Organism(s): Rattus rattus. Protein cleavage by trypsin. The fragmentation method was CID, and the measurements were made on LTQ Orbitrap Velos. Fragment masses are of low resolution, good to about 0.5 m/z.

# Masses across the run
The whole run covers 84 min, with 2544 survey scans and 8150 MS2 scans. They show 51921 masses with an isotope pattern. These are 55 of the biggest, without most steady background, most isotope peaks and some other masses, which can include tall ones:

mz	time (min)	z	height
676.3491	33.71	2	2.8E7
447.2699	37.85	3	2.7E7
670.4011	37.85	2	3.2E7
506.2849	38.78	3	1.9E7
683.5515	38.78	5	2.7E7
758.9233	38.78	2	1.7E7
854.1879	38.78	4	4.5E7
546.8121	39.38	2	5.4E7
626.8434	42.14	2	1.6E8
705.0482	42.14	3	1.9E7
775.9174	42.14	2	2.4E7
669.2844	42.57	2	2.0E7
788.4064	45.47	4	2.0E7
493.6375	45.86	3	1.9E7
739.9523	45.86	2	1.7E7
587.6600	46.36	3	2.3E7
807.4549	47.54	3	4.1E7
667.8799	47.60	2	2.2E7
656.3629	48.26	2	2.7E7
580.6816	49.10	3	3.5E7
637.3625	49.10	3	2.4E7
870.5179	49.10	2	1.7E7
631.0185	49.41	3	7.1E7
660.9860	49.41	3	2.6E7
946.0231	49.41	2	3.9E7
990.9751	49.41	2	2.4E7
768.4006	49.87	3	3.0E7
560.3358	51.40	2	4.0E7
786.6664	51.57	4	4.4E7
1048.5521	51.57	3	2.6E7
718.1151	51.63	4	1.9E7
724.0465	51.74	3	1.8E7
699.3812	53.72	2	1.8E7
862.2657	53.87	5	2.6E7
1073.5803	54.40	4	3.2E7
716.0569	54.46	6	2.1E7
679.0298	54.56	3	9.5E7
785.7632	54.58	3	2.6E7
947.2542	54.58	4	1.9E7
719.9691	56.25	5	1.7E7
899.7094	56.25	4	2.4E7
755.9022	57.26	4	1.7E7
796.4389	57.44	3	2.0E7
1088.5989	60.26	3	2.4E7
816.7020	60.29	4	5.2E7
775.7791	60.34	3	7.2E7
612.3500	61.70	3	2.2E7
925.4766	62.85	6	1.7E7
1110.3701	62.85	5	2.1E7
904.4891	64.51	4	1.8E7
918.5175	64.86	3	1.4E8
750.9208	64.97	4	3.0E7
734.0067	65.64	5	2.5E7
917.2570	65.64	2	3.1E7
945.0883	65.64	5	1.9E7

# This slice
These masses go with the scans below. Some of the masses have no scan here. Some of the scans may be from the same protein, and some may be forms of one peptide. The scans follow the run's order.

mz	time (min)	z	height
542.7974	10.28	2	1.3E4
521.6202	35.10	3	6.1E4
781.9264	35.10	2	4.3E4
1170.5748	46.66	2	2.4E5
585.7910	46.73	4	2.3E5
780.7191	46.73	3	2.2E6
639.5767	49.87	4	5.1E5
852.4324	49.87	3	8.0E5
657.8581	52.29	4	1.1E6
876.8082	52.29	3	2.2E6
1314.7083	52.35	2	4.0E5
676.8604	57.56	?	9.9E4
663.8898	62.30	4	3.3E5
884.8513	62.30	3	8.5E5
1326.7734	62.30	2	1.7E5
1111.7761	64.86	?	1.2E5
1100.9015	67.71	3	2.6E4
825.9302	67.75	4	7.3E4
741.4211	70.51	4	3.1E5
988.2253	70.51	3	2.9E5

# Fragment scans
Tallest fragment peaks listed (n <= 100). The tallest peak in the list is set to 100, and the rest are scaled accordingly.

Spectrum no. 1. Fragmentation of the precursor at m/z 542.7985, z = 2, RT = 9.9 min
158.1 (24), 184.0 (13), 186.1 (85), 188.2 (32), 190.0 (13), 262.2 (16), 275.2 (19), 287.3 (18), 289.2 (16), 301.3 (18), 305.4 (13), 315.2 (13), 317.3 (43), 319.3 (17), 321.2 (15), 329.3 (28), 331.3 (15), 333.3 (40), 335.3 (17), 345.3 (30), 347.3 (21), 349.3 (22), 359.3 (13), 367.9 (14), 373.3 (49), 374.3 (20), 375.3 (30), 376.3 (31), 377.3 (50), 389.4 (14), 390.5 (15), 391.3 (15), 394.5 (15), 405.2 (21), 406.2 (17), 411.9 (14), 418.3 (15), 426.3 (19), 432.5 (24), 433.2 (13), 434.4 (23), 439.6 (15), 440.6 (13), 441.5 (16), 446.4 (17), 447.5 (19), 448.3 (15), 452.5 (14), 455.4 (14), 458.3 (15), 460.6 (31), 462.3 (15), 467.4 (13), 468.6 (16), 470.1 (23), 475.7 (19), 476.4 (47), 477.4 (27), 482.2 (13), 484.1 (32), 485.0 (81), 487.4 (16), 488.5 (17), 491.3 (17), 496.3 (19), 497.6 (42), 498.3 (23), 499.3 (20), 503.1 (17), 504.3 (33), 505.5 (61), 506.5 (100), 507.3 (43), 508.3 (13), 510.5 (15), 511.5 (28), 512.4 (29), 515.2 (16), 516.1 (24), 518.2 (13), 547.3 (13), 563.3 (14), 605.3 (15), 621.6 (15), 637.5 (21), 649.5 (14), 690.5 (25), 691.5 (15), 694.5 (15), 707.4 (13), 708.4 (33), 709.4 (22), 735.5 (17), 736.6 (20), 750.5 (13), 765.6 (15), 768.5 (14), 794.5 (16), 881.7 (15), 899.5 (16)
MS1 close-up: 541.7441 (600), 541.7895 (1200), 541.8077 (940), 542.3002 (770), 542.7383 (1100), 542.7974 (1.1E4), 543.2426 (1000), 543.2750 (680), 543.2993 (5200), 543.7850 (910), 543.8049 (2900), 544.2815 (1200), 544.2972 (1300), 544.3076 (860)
What each peak is: none made
Candidate sequences: no reliable match

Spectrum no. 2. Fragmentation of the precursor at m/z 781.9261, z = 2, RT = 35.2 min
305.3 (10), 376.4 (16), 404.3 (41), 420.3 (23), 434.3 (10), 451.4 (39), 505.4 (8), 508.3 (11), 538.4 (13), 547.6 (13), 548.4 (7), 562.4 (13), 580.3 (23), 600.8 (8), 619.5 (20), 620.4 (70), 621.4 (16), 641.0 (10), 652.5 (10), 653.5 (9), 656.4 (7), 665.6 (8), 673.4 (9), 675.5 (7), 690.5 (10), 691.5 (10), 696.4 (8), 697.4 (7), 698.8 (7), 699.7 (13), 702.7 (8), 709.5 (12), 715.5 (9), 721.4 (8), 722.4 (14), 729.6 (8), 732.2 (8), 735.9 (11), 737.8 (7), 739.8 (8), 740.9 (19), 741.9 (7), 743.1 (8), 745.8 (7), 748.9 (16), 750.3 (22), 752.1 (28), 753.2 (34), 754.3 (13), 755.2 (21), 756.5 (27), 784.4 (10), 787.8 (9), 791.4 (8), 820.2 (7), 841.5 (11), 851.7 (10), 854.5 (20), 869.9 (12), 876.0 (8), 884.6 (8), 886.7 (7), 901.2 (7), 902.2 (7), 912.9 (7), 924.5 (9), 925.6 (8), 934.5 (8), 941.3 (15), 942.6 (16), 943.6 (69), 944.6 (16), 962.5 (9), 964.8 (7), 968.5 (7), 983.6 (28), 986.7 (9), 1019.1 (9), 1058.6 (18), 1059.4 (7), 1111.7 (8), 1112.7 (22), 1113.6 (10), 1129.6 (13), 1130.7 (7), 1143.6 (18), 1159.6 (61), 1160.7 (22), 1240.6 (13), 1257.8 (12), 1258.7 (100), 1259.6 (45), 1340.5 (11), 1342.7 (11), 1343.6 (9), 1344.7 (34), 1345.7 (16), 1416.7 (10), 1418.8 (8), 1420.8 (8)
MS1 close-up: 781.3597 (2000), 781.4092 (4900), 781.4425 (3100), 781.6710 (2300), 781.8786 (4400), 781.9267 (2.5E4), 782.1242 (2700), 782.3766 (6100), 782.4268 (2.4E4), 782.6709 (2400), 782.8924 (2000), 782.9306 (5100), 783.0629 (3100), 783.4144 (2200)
What each peak is:
y1 +K[+304.2054] 451.4
y3 +EE 709.5
y5 +YA 943.6
y6 +D 1058.6
y7 +T 1159.6
b1 +[+304.2054]-V 404.3
b2 +T 505.4
b3 +D 620.4
b5 +YA 854.5
b6 +E 983.6
b7 +E 1112.7
y1-NH3 434.3
y2-H2O 562.4
a1 376.4
y2 or y7^2 580.3
b3 13C 621.4
y5 13C 944.6
y6 13C 1059.4
b7 13C 1113.6
y7 13C 1160.7
Candidate sequences:
- [+304.2054]-VTDYAEEK[+304.2054] [98%]

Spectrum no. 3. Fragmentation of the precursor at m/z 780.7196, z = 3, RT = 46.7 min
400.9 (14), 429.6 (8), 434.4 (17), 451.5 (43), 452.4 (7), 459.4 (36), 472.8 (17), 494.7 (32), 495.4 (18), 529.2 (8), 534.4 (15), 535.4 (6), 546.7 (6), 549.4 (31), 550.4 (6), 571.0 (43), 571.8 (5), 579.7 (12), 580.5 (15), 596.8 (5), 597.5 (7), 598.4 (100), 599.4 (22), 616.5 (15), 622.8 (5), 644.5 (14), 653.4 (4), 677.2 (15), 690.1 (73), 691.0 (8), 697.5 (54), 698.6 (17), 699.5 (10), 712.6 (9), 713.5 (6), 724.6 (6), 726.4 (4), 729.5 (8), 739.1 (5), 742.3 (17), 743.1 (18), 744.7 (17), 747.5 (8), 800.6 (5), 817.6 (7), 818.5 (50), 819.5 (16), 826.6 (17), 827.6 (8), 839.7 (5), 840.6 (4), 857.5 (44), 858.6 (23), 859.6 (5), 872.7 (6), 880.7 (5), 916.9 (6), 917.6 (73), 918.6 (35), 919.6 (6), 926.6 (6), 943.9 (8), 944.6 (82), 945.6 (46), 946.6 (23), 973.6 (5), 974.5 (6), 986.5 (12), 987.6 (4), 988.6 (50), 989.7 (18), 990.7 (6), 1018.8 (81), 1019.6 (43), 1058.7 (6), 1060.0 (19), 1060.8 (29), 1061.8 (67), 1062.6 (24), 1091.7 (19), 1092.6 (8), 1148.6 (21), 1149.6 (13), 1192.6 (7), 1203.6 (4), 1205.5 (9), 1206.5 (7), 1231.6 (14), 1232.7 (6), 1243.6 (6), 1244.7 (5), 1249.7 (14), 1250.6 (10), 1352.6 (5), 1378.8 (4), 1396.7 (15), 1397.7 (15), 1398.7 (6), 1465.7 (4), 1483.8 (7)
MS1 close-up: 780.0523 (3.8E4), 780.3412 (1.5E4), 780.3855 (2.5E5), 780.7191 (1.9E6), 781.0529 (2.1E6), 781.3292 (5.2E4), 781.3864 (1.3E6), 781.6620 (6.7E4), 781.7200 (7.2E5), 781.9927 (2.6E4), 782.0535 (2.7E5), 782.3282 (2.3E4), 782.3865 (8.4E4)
What each peak is:
y1 +K[+304.2054] 451.5
y2 +M[+15.9949] 598.4
y3 +V 697.5
y4 +C[+57.0215] 857.5
y5 +S 944.6
y5^2 472.8
y6 +F 1091.7
y8 +C[+57.0215]T 1352.6
y8^2 677.2
y9^2 +A 712.6
b1 +[+304.2054]-E 434.4
b2 +D 549.4
b4 +PT 747.5
b5 +A 818.5
b6 +V 917.6
b7 +A 988.6
b7^2 494.7
b8 +C[+57.0215] 1148.6
b9 +T 1249.7
b10 +F 1396.7
b11 +S 1483.8
b11^2 742.3
y5-H2O 926.6
b4-H2O 729.5
b5-H2O 800.6
b9-H2O^2 616.5
b10-H2O^2 690.1
y1 13C 452.4
b2 13C 550.4
y2 13C 599.4
y3 13C 698.6
b5 13C 819.5
y4 13C 858.6
b6 13C 918.6
b7 13C 989.7
y6 13C 1092.6
b8 13C 1149.6
b9 13C 1250.6
b10 13C 1397.7
Candidate sequences:
- [+304.2054]-EDPTAVAC[+57.0215]TFSC[+57.0215]VM[+15.9949]K[+304.2054] [99%]

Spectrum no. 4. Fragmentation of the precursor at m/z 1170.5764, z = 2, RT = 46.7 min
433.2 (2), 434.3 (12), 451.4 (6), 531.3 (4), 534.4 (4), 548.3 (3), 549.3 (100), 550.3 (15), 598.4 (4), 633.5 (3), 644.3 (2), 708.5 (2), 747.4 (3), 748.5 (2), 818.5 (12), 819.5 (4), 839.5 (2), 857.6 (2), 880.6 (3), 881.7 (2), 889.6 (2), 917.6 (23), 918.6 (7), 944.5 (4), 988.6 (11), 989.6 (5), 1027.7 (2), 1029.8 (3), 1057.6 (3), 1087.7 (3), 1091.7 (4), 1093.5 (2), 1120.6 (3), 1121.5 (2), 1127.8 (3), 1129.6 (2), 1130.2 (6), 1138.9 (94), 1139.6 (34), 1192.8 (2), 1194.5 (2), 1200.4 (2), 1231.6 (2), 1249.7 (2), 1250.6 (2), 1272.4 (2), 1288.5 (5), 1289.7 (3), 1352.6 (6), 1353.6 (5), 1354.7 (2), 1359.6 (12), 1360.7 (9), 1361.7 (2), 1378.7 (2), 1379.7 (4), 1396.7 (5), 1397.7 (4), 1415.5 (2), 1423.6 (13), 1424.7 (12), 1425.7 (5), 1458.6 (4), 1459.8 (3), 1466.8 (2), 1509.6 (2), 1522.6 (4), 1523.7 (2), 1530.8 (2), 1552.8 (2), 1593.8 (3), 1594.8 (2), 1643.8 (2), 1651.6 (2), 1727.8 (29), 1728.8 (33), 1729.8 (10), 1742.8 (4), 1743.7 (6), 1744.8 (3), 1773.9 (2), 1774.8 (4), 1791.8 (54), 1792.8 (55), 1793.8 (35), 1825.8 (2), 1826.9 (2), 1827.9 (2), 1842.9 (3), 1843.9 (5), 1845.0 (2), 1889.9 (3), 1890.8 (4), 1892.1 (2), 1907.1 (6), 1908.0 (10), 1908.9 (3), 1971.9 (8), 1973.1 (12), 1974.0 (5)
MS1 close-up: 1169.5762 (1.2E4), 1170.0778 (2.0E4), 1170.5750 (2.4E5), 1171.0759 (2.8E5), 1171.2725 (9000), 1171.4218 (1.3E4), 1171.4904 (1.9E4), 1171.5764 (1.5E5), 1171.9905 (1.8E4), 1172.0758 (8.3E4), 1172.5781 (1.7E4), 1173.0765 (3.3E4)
Same neutral mass as scan 3, in a different charge state and at about the same time. Recurring here: scan 3's b9, b10, y1, y2, y4, y5, y6 and y8.
What each peak is:
y1 +K[+304.2054] 451.4
y2 +M[+15.9949] 598.4
y4 +C[+57.0215]V 857.6
y5 +S 944.5
y6 +F 1091.7
y7 +T 1192.8
y8 +C[+57.0215] 1352.6
y9 +A 1423.6
y10 +V 1522.6
y11 +A 1593.8
y13 +PT 1791.8
y14 +D 1907.1
b1 +[+304.2054]-E 434.3
b2 +D 549.3
b4 +PT 747.4
b5 +A 818.5
b6 +V 917.6
b7 +A 988.6
b9 +C[+57.0215]T 1249.7
b10 +F 1396.7
b12 +SC[+57.0215] 1643.8
b13 +V 1742.8
y4-H2O 839.5
y13-H2O 1773.9
y13-NH3 1774.8
b2-H2O 531.3
b9-H2O 1231.6
b10-H2O 1378.7
a8 1120.6
b2 13C 550.3
b4 13C 748.5
b5 13C 819.5
b6 13C 918.6
b7 13C 989.6
b9 13C 1250.6
y8 13C 1353.6
b10 13C 1397.7
y9 13C 1424.7
y10 13C 1523.7
y11 13C 1594.8
y13 13C 1792.8
Candidate sequences:
- [+304.2054]-EDPTAVAC[+57.0215]TFSC[+57.0215]VM[+15.9949]K[+304.2054] [99%]

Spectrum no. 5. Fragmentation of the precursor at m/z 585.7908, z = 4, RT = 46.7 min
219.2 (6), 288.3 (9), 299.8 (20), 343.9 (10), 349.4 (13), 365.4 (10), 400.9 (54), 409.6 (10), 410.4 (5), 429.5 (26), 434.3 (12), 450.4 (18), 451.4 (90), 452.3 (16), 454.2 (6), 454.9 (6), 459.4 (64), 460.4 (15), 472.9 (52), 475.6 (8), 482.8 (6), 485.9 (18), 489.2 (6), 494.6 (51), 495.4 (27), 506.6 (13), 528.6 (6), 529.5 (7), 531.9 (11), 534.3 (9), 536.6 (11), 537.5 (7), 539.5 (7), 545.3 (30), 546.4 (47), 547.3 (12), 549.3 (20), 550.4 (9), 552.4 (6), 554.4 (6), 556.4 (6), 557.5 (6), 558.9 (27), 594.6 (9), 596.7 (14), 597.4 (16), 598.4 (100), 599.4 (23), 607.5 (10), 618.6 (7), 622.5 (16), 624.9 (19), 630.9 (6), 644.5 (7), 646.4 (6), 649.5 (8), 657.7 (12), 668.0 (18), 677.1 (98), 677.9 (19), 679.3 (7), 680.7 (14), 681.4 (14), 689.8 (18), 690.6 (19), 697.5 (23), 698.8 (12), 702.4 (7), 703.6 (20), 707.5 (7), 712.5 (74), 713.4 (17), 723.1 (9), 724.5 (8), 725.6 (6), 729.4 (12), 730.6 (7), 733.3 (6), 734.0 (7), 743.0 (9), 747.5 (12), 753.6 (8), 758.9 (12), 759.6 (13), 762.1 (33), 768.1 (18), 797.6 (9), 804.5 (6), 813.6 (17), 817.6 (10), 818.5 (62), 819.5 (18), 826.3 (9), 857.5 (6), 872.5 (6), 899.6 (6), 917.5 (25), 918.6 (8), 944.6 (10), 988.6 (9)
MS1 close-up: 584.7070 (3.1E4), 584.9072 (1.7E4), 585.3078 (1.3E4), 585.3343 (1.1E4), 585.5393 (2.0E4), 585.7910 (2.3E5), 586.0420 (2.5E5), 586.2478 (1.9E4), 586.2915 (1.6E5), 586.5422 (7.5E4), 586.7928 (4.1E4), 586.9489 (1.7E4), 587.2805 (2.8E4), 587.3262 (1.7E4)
Same neutral mass as scan 3, at another charge and at about the same time. The peaks in common include that scan's y1, y2, y3, y4, y5, y5^2, y8^2 and y9^2.
What each peak is:
y1 +K[+304.2054] 451.4
y2 +M[+15.9949] 598.4
y2^2 299.8
y3 +V 697.5
y3^2 349.4
y4 +C[+57.0215] 857.5
y5 +S 944.6
y5^2 472.9
y6^2 +F 546.4
y8^2 +C[+57.0215]T 677.1
y9^2 +A 712.5
y10^2 +V 762.1
y11^2 +A 797.6
b1 +[+304.2054]-E 434.3
b2 +D 549.3
b3 +P 646.4
b4 +T 747.5
b5 +A 818.5
b6 +V 917.5
b6^2 459.4
b7 +A 988.6
b7^2 494.6
b4-H2O 729.4
b12-H2O^2 813.6
y1 13C 452.3
b2 13C 550.4
y2 13C 599.4
b5 13C 819.5
b6 13C 918.6
Candidate sequences:
- [+304.2054]-EDPTAVAC[+57.0215]TFSC[+57.0215]VM[+15.9949]K[+304.2054] [99%]

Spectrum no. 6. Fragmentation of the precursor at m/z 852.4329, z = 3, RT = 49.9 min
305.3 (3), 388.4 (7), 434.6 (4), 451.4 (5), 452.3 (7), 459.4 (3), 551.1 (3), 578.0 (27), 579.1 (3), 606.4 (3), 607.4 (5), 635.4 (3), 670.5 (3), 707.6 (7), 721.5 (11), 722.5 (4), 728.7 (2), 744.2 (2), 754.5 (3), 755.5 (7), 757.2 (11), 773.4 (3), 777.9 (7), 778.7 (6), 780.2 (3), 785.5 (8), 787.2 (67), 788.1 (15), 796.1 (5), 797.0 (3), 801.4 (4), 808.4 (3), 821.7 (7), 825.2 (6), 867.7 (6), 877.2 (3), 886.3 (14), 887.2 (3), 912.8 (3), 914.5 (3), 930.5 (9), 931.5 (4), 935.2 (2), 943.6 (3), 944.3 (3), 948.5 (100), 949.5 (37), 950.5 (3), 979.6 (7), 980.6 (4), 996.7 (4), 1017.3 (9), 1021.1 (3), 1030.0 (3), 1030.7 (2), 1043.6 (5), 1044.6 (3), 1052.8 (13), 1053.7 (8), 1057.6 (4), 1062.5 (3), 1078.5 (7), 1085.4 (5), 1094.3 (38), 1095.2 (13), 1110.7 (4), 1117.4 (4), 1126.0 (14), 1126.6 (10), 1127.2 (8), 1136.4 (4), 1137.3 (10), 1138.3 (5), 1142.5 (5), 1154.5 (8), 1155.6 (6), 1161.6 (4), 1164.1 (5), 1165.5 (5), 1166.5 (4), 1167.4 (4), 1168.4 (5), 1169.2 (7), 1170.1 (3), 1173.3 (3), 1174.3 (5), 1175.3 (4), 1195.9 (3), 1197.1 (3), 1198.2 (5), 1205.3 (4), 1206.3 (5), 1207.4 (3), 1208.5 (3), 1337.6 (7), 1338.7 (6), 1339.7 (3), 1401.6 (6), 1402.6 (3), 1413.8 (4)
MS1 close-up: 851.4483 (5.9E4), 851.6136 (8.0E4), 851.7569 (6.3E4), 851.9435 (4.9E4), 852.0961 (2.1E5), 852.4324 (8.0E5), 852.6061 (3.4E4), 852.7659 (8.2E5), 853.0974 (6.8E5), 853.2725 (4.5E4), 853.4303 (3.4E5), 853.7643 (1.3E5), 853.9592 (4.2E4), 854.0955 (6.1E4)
What each peak is:
y1 +K[+304.2054] 451.4
y2 +R 607.4
y3 +F 754.5
y4 +L 867.7
y5 +E 996.7
y7 +SA 1154.5
y7^2 578.0
y10 +GSD 1413.8
y11^2 +V 757.2
y13^2 +EE 886.3
y15^2 +FD 1017.3
b1 +[+304.2054]-M[+15.9949] 452.3
b4 +AFD 785.5
b5 +E 914.5
b7 +EV 1142.5
b10 +GSD 1401.6
y16^2 or b16^2 1052.8
y7 13C 1155.6
b10 13C 1402.6
Candidate sequences:
- [+304.2054]-M[+15.9949]AFDEEVGSDSAELFRK[+304.2054] [99%]

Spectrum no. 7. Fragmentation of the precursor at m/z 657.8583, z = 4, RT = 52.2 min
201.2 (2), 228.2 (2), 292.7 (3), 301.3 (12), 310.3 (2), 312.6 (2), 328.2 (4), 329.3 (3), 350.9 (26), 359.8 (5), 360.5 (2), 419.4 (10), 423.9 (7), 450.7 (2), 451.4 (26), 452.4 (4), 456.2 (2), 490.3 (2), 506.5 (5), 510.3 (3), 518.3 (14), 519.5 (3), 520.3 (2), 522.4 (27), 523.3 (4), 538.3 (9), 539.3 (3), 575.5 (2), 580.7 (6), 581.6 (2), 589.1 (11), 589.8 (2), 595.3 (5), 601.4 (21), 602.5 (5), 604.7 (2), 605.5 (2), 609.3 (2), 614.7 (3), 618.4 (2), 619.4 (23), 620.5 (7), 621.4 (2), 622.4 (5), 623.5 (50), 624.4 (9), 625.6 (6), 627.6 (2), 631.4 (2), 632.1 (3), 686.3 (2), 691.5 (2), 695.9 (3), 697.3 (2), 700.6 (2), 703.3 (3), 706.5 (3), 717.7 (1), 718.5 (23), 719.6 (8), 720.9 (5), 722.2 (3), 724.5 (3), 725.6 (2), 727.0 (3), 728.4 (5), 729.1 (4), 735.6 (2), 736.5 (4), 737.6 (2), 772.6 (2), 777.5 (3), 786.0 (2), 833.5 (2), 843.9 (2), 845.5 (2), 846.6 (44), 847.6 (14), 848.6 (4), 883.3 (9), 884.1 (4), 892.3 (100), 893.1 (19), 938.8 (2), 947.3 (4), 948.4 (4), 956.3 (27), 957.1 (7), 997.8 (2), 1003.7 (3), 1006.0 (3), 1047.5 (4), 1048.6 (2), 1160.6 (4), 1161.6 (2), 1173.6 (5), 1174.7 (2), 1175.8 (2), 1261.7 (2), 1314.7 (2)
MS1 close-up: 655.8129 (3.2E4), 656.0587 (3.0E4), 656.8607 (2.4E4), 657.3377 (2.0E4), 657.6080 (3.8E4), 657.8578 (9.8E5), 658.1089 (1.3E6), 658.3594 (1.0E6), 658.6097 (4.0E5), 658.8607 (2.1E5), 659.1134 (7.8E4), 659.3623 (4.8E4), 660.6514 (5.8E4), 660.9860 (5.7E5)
What each peak is:
y1 +K[+304.2054] 451.4
y2 +A 522.4
y3 +T 623.5
y10^2 728.4
y13^2 +PDD 892.3
y14^2 +Q 956.3
b1 +[+304.2054]-N 419.4
b2 +V 518.3
b3 +T 619.4
b4 +V 718.5
b5 +Q 846.6
b8 +PDD 1173.6
b15^2 1003.7
y3-H2O 605.5
b3-H2O 601.4
b11-H2O^2 727.0
a2 490.3
b13^2 or y13-H2O^2 883.3
y1 13C 452.4
b2 13C 519.5
y2 13C 523.3
b3 13C 620.5
y3 13C 624.4
b4 13C 719.6
b8 13C 1174.7
Candidate sequences:
- [+304.2054]-NVTVQPDDPISFM[+15.9949]QLTAK[+304.2054] [99%]

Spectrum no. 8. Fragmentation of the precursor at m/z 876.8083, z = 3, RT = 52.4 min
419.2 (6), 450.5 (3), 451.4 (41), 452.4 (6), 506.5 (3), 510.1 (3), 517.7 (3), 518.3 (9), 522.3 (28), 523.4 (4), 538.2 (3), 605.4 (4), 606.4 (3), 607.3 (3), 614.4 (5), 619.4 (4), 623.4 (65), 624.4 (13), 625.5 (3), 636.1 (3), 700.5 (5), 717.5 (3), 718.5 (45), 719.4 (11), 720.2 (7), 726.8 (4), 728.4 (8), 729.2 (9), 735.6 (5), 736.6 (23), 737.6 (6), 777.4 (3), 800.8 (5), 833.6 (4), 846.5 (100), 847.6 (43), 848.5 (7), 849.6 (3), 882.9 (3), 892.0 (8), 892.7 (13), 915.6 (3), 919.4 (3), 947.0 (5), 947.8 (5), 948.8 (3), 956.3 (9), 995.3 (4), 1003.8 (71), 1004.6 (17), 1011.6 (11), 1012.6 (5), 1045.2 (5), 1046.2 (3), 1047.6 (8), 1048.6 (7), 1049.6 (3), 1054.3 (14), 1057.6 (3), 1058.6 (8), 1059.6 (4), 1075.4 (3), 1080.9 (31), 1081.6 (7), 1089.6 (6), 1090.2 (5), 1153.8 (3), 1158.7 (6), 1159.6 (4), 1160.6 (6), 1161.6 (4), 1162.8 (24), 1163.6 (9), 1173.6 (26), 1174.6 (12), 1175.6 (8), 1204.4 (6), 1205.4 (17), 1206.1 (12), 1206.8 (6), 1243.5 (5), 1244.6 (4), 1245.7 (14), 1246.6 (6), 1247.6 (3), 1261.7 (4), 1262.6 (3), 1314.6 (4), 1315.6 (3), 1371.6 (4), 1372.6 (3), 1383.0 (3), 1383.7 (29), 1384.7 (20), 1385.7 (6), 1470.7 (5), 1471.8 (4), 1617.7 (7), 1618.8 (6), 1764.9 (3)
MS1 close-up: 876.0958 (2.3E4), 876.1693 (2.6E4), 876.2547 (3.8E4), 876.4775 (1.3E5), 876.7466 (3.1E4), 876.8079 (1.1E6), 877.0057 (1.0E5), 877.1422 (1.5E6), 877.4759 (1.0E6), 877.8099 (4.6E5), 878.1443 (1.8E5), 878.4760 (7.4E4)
The same neutral mass as scan 7, in a different charge state and at about the same time. Shared peaks include that scan's b8, b15^2, y1, y2, y3, y10^2, y13^2 and y14^2.
What each peak is:
y1 +K[+304.2054] 451.4
y2 +A 522.3
y3 +T 623.4
y4 +L 736.6
y6 +M[+15.9949]Q 1011.6
y7 +F 1158.7
y8 +S 1245.7
y10^2 +PI 728.4
y13^2 +PDD 892.0
y14^2 +Q 956.3
b1 +[+304.2054]-N 419.2
b2 +V 518.3
b3 +T 619.4
b4 +V 718.5
b5 +Q 846.5
b7 +PD 1058.6
b8 +D 1173.6
b10 +PI 1383.7
b11 +S 1470.7
b13 +FM[+15.9949] 1764.9
b15^2 +QL 1003.8
b16^2 +T 1054.3
b17^2 +A 1089.6
y3-H2O 605.4
b4-H2O 700.5
b17-H2O^2 1080.9
a6 915.6
y1 13C 452.4
y2 13C 523.4
y3 13C 624.4
y4 13C 737.6
b5 13C 847.6
y6 13C 1012.6
b7 13C 1059.6
y7 13C 1159.6
b8 13C 1174.6
y8 13C 1246.6
b10 13C 1384.7
b11 13C 1471.8
Candidate sequences:
- [+304.2054]-NVTVQPDDPISFM[+15.9949]QLTAK[+304.2054] [99%]

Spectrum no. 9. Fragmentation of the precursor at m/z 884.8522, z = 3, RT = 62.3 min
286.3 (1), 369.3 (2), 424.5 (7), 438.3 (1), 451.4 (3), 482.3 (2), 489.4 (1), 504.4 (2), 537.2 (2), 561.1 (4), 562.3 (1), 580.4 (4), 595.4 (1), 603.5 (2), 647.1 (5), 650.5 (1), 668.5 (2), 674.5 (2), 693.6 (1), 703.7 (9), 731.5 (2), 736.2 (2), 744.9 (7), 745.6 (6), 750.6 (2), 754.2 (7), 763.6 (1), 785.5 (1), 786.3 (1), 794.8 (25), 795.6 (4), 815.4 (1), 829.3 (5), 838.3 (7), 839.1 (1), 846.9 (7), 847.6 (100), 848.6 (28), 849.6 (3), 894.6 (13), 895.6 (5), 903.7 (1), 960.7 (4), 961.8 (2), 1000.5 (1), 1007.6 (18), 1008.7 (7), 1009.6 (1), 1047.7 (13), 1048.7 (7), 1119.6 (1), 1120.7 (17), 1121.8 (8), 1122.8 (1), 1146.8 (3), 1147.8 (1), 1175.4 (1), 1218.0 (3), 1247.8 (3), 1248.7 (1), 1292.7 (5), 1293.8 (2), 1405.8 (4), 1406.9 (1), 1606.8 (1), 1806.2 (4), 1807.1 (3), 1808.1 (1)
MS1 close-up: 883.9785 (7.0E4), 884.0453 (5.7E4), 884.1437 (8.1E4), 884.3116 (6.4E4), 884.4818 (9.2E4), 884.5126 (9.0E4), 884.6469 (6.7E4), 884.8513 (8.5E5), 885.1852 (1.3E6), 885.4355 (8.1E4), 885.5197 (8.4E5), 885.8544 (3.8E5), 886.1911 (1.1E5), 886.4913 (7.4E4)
What each peak is:
y1 +K[+304.2054] 451.4
y2 +E 580.4
y3 +L 693.6
y4 +G 750.6
y5 +P 847.6
y5^2 424.5
y6 +I 960.7
y7 +S 1047.7
y8 +V 1146.8
y9 +T 1247.8
b2 +[+304.2054]-AL 489.4
b3 +N 603.5
b4 +A 674.5
b5 +G 731.5
b7 +YI 1007.6
b7^2 504.4
b8 +L 1120.7
b10 +N[+0.9840]G 1292.7
b10^2 647.1
b11 +L 1405.8
b11^2 703.7
b12^2 +T 754.2
b15 +VSI 1806.2
b12-H2O^2 744.9
b13-H2O^2 794.8
b6 or b15-H2O^2 894.6
y5 13C 848.6
y6 13C 961.8
b7 13C 1008.7
y7 13C 1048.7
b8 13C 1121.8
y8 13C 1147.8
y9 13C 1248.7
b10 13C 1293.8
b11 13C 1406.9
b15 13C 1807.1
Candidate sequences:
- [+304.2054]-ALNAGYILN[+0.9840]GLTVSIPGLEK[+304.2054] [90%]

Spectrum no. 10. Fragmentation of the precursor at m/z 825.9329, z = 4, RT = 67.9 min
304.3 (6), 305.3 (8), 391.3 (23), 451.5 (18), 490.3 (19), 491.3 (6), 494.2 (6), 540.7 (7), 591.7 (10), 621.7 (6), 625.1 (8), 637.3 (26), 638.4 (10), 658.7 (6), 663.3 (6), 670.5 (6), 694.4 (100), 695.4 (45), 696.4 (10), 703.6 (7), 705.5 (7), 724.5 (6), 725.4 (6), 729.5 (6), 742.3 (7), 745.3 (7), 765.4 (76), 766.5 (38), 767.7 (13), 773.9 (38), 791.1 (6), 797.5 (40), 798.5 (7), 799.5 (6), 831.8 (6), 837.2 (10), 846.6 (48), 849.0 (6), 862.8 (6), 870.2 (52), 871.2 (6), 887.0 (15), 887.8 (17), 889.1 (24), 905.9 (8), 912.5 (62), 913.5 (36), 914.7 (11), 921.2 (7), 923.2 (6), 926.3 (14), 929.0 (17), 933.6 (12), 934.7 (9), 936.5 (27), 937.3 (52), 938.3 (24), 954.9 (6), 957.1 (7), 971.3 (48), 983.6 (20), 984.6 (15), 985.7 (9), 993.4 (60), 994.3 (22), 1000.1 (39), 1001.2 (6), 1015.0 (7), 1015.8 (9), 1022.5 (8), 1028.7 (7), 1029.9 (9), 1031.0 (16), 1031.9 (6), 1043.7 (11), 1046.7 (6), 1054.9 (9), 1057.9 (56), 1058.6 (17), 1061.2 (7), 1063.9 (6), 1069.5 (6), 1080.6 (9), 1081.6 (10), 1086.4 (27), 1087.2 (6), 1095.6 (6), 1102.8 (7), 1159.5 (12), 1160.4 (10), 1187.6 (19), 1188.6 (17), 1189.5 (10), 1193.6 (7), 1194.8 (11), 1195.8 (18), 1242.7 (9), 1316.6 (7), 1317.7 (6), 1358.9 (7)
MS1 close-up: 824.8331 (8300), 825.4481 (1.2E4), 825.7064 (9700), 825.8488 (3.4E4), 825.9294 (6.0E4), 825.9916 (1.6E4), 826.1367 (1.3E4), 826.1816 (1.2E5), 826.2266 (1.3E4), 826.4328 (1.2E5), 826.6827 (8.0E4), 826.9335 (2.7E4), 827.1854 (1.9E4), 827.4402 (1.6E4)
What each peak is:
y2 +ER 304.3
y3 +S 391.3
y4 +V 490.3
y5 +F 637.3
y6 +G 694.4
y7 +A 765.4
y8 +F 912.5
y9 +A 983.6
y11 +GM[+15.9949] 1187.6
y12 +E 1316.6
y12^2 658.7
y16^2 1054.9
b6 933.6
b7 +F 1080.6
b8 +L 1193.6
b10^2 +M[+15.9949]K[+304.2054] 887.0
b11^2 +V 936.5
b12^2 +L 993.4
b13^2 +E 1057.9
b14^2 +G 1086.4
b15^2 +M[+15.9949] 1159.5
y4 13C 491.3
y5 13C 638.4
y6 13C 695.4
y7 13C 766.5
y8 13C 913.5
b6 13C 934.7
y9 13C 984.6
y11 13C 1188.6
y12 13C 1317.7
Candidate sequences:
- [+304.2054]-GLVEDDFLM[+15.9949]K[+304.2054]VLEGM[+15.9949]AFAGFVSER [99%]

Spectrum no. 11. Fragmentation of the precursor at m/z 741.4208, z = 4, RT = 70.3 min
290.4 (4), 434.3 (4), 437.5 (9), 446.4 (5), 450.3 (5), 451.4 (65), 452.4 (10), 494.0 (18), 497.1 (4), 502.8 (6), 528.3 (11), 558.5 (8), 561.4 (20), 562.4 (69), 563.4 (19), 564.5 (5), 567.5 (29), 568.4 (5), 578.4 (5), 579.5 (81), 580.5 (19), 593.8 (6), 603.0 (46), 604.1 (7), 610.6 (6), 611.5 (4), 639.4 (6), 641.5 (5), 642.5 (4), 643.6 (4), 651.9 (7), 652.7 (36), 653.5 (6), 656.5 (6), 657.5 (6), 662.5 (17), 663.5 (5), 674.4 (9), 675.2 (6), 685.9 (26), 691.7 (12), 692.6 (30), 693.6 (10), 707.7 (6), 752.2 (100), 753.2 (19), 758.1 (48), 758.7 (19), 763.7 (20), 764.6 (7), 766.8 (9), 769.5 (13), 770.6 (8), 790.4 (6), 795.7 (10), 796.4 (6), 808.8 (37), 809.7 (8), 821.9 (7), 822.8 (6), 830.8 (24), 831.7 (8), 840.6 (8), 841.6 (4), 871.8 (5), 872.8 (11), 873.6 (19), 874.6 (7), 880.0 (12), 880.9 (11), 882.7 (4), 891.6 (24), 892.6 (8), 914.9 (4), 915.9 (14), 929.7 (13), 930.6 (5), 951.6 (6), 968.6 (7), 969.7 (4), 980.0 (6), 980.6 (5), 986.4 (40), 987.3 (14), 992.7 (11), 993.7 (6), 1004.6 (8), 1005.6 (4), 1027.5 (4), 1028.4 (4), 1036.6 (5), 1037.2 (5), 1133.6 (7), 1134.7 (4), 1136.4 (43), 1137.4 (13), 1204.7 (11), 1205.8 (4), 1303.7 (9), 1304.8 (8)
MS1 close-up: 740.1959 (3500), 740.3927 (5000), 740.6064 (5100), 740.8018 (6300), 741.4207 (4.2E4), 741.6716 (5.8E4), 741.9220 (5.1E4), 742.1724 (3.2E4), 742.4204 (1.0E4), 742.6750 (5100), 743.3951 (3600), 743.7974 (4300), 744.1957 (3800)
What each peak is:
y1 +K[+304.2054] 451.4
y2 +Q 579.5
y3 +L 692.6
y4 +A 763.7
y6 +TQ 992.7
y11^2 766.8
y12^2 +Q 830.8
y13^2 +V 880.0
y14^2 +A 915.9
b3 +[+304.2054]-EEV 662.5
b5 +AG 790.4
b7 +TL 1004.6
b8 +E 1133.6
b8^2 567.5
b9 +A 1204.7
b9^2 603.0
b10 +V 1303.7
b10^2 652.7
b12^2 +QA 752.2
b13^2 +I 808.8
b14^2 +Q 872.8
b15^2 +N 929.7
b16^2 +I 986.4
b19^2 +TQA 1136.4
y2-H2O 561.4
y2-NH3 562.4
y5-H2O or b6-H2O 873.6
b6 or y5 891.6
y1 13C 452.4
y2 13C 580.5
b3 13C 663.5
y3 13C 693.6
y4 13C 764.6
y6 13C 993.7
b7 13C 1005.6
b8 13C 1134.7
b9 13C 1205.8
b10 13C 1304.8
Candidate sequences:
- [+304.2054]-EEVAGTLEAVQAIQNITQALQK[+304.2054] [99%]

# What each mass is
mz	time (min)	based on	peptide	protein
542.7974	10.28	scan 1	unknown	-
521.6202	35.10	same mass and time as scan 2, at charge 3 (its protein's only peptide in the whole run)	[+304.2054]-VTDYAEEK[+304.2054]	Hypk (rests on one peptide)
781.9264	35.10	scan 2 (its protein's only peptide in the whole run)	[+304.2054]-VTDYAEEK[+304.2054]	Hypk (rests on one peptide)
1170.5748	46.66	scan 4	[+304.2054]-EDPTAVAC[+57.0215]TFSC[+57.0215]VM[+15.9949]K[+304.2054]	Copg1
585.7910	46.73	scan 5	[+304.2054]-EDPTAVAC[+57.0215]TFSC[+57.0215]VM[+15.9949]K[+304.2054]	Copg1
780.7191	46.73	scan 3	[+304.2054]-EDPTAVAC[+57.0215]TFSC[+57.0215]VM[+15.9949]K[+304.2054]	Copg1
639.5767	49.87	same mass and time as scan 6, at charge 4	[+304.2054]-M[+15.9949]AFDEEVGSDSAELFRK[+304.2054]	Sbf1
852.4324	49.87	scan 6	[+304.2054]-M[+15.9949]AFDEEVGSDSAELFRK[+304.2054]	Sbf1
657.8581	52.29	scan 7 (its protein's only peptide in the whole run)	[+304.2054]-NVTVQPDDPISFM[+15.9949]QLTAK[+304.2054]	Copb1 (rests on one peptide)
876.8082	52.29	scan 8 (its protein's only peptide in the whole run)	[+304.2054]-NVTVQPDDPISFM[+15.9949]QLTAK[+304.2054]	Copb1 (rests on one peptide)
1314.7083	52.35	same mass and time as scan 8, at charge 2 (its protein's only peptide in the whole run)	[+304.2054]-NVTVQPDDPISFM[+15.9949]QLTAK[+304.2054]	Copb1 (rests on one peptide)
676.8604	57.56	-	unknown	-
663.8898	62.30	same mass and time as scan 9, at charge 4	[+304.2054]-ALNAGYILN[+0.9840]GLTVSIPGLEK[+304.2054]	Copg1
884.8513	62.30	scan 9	[+304.2054]-ALNAGYILN[+0.9840]GLTVSIPGLEK[+304.2054]	Copg1
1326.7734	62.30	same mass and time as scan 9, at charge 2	[+304.2054]-ALNAGYILN[+0.9840]GLTVSIPGLEK[+304.2054]	Copg1
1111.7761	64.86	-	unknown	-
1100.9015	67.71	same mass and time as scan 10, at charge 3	[+304.2054]-GLVEDDFLM[+15.9949]K[+304.2054]VLEGM[+15.9949]AFAGFVSER	Sbf1
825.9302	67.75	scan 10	[+304.2054]-GLVEDDFLM[+15.9949]K[+304.2054]VLEGM[+15.9949]AFAGFVSER	Sbf1
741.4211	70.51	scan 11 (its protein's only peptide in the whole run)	[+304.2054]-EEVAGTLEAVQAIQNITQALQK[+304.2054]	Fcho2 (rests on one peptide)
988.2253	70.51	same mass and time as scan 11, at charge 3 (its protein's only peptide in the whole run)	[+304.2054]-EEVAGTLEAVQAIQNITQALQK[+304.2054]	Fcho2 (rests on one peptide)

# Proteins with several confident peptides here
- Scans 3, 4, 5 and 9: 2 peptides of Coatomer subunit gamma-1 (Copg1, Q4AEF8, Rattus norvegicus). These scans cover residues 541-560 and 715-729 of its 874 residues.
- Scans 6 and 10: 2 peptides of SET binding factor 1 (Sbf1, M0RAP5, Rattus norvegicus). These scans cover residues 409-432 and 993-1009 of its 1893 residues.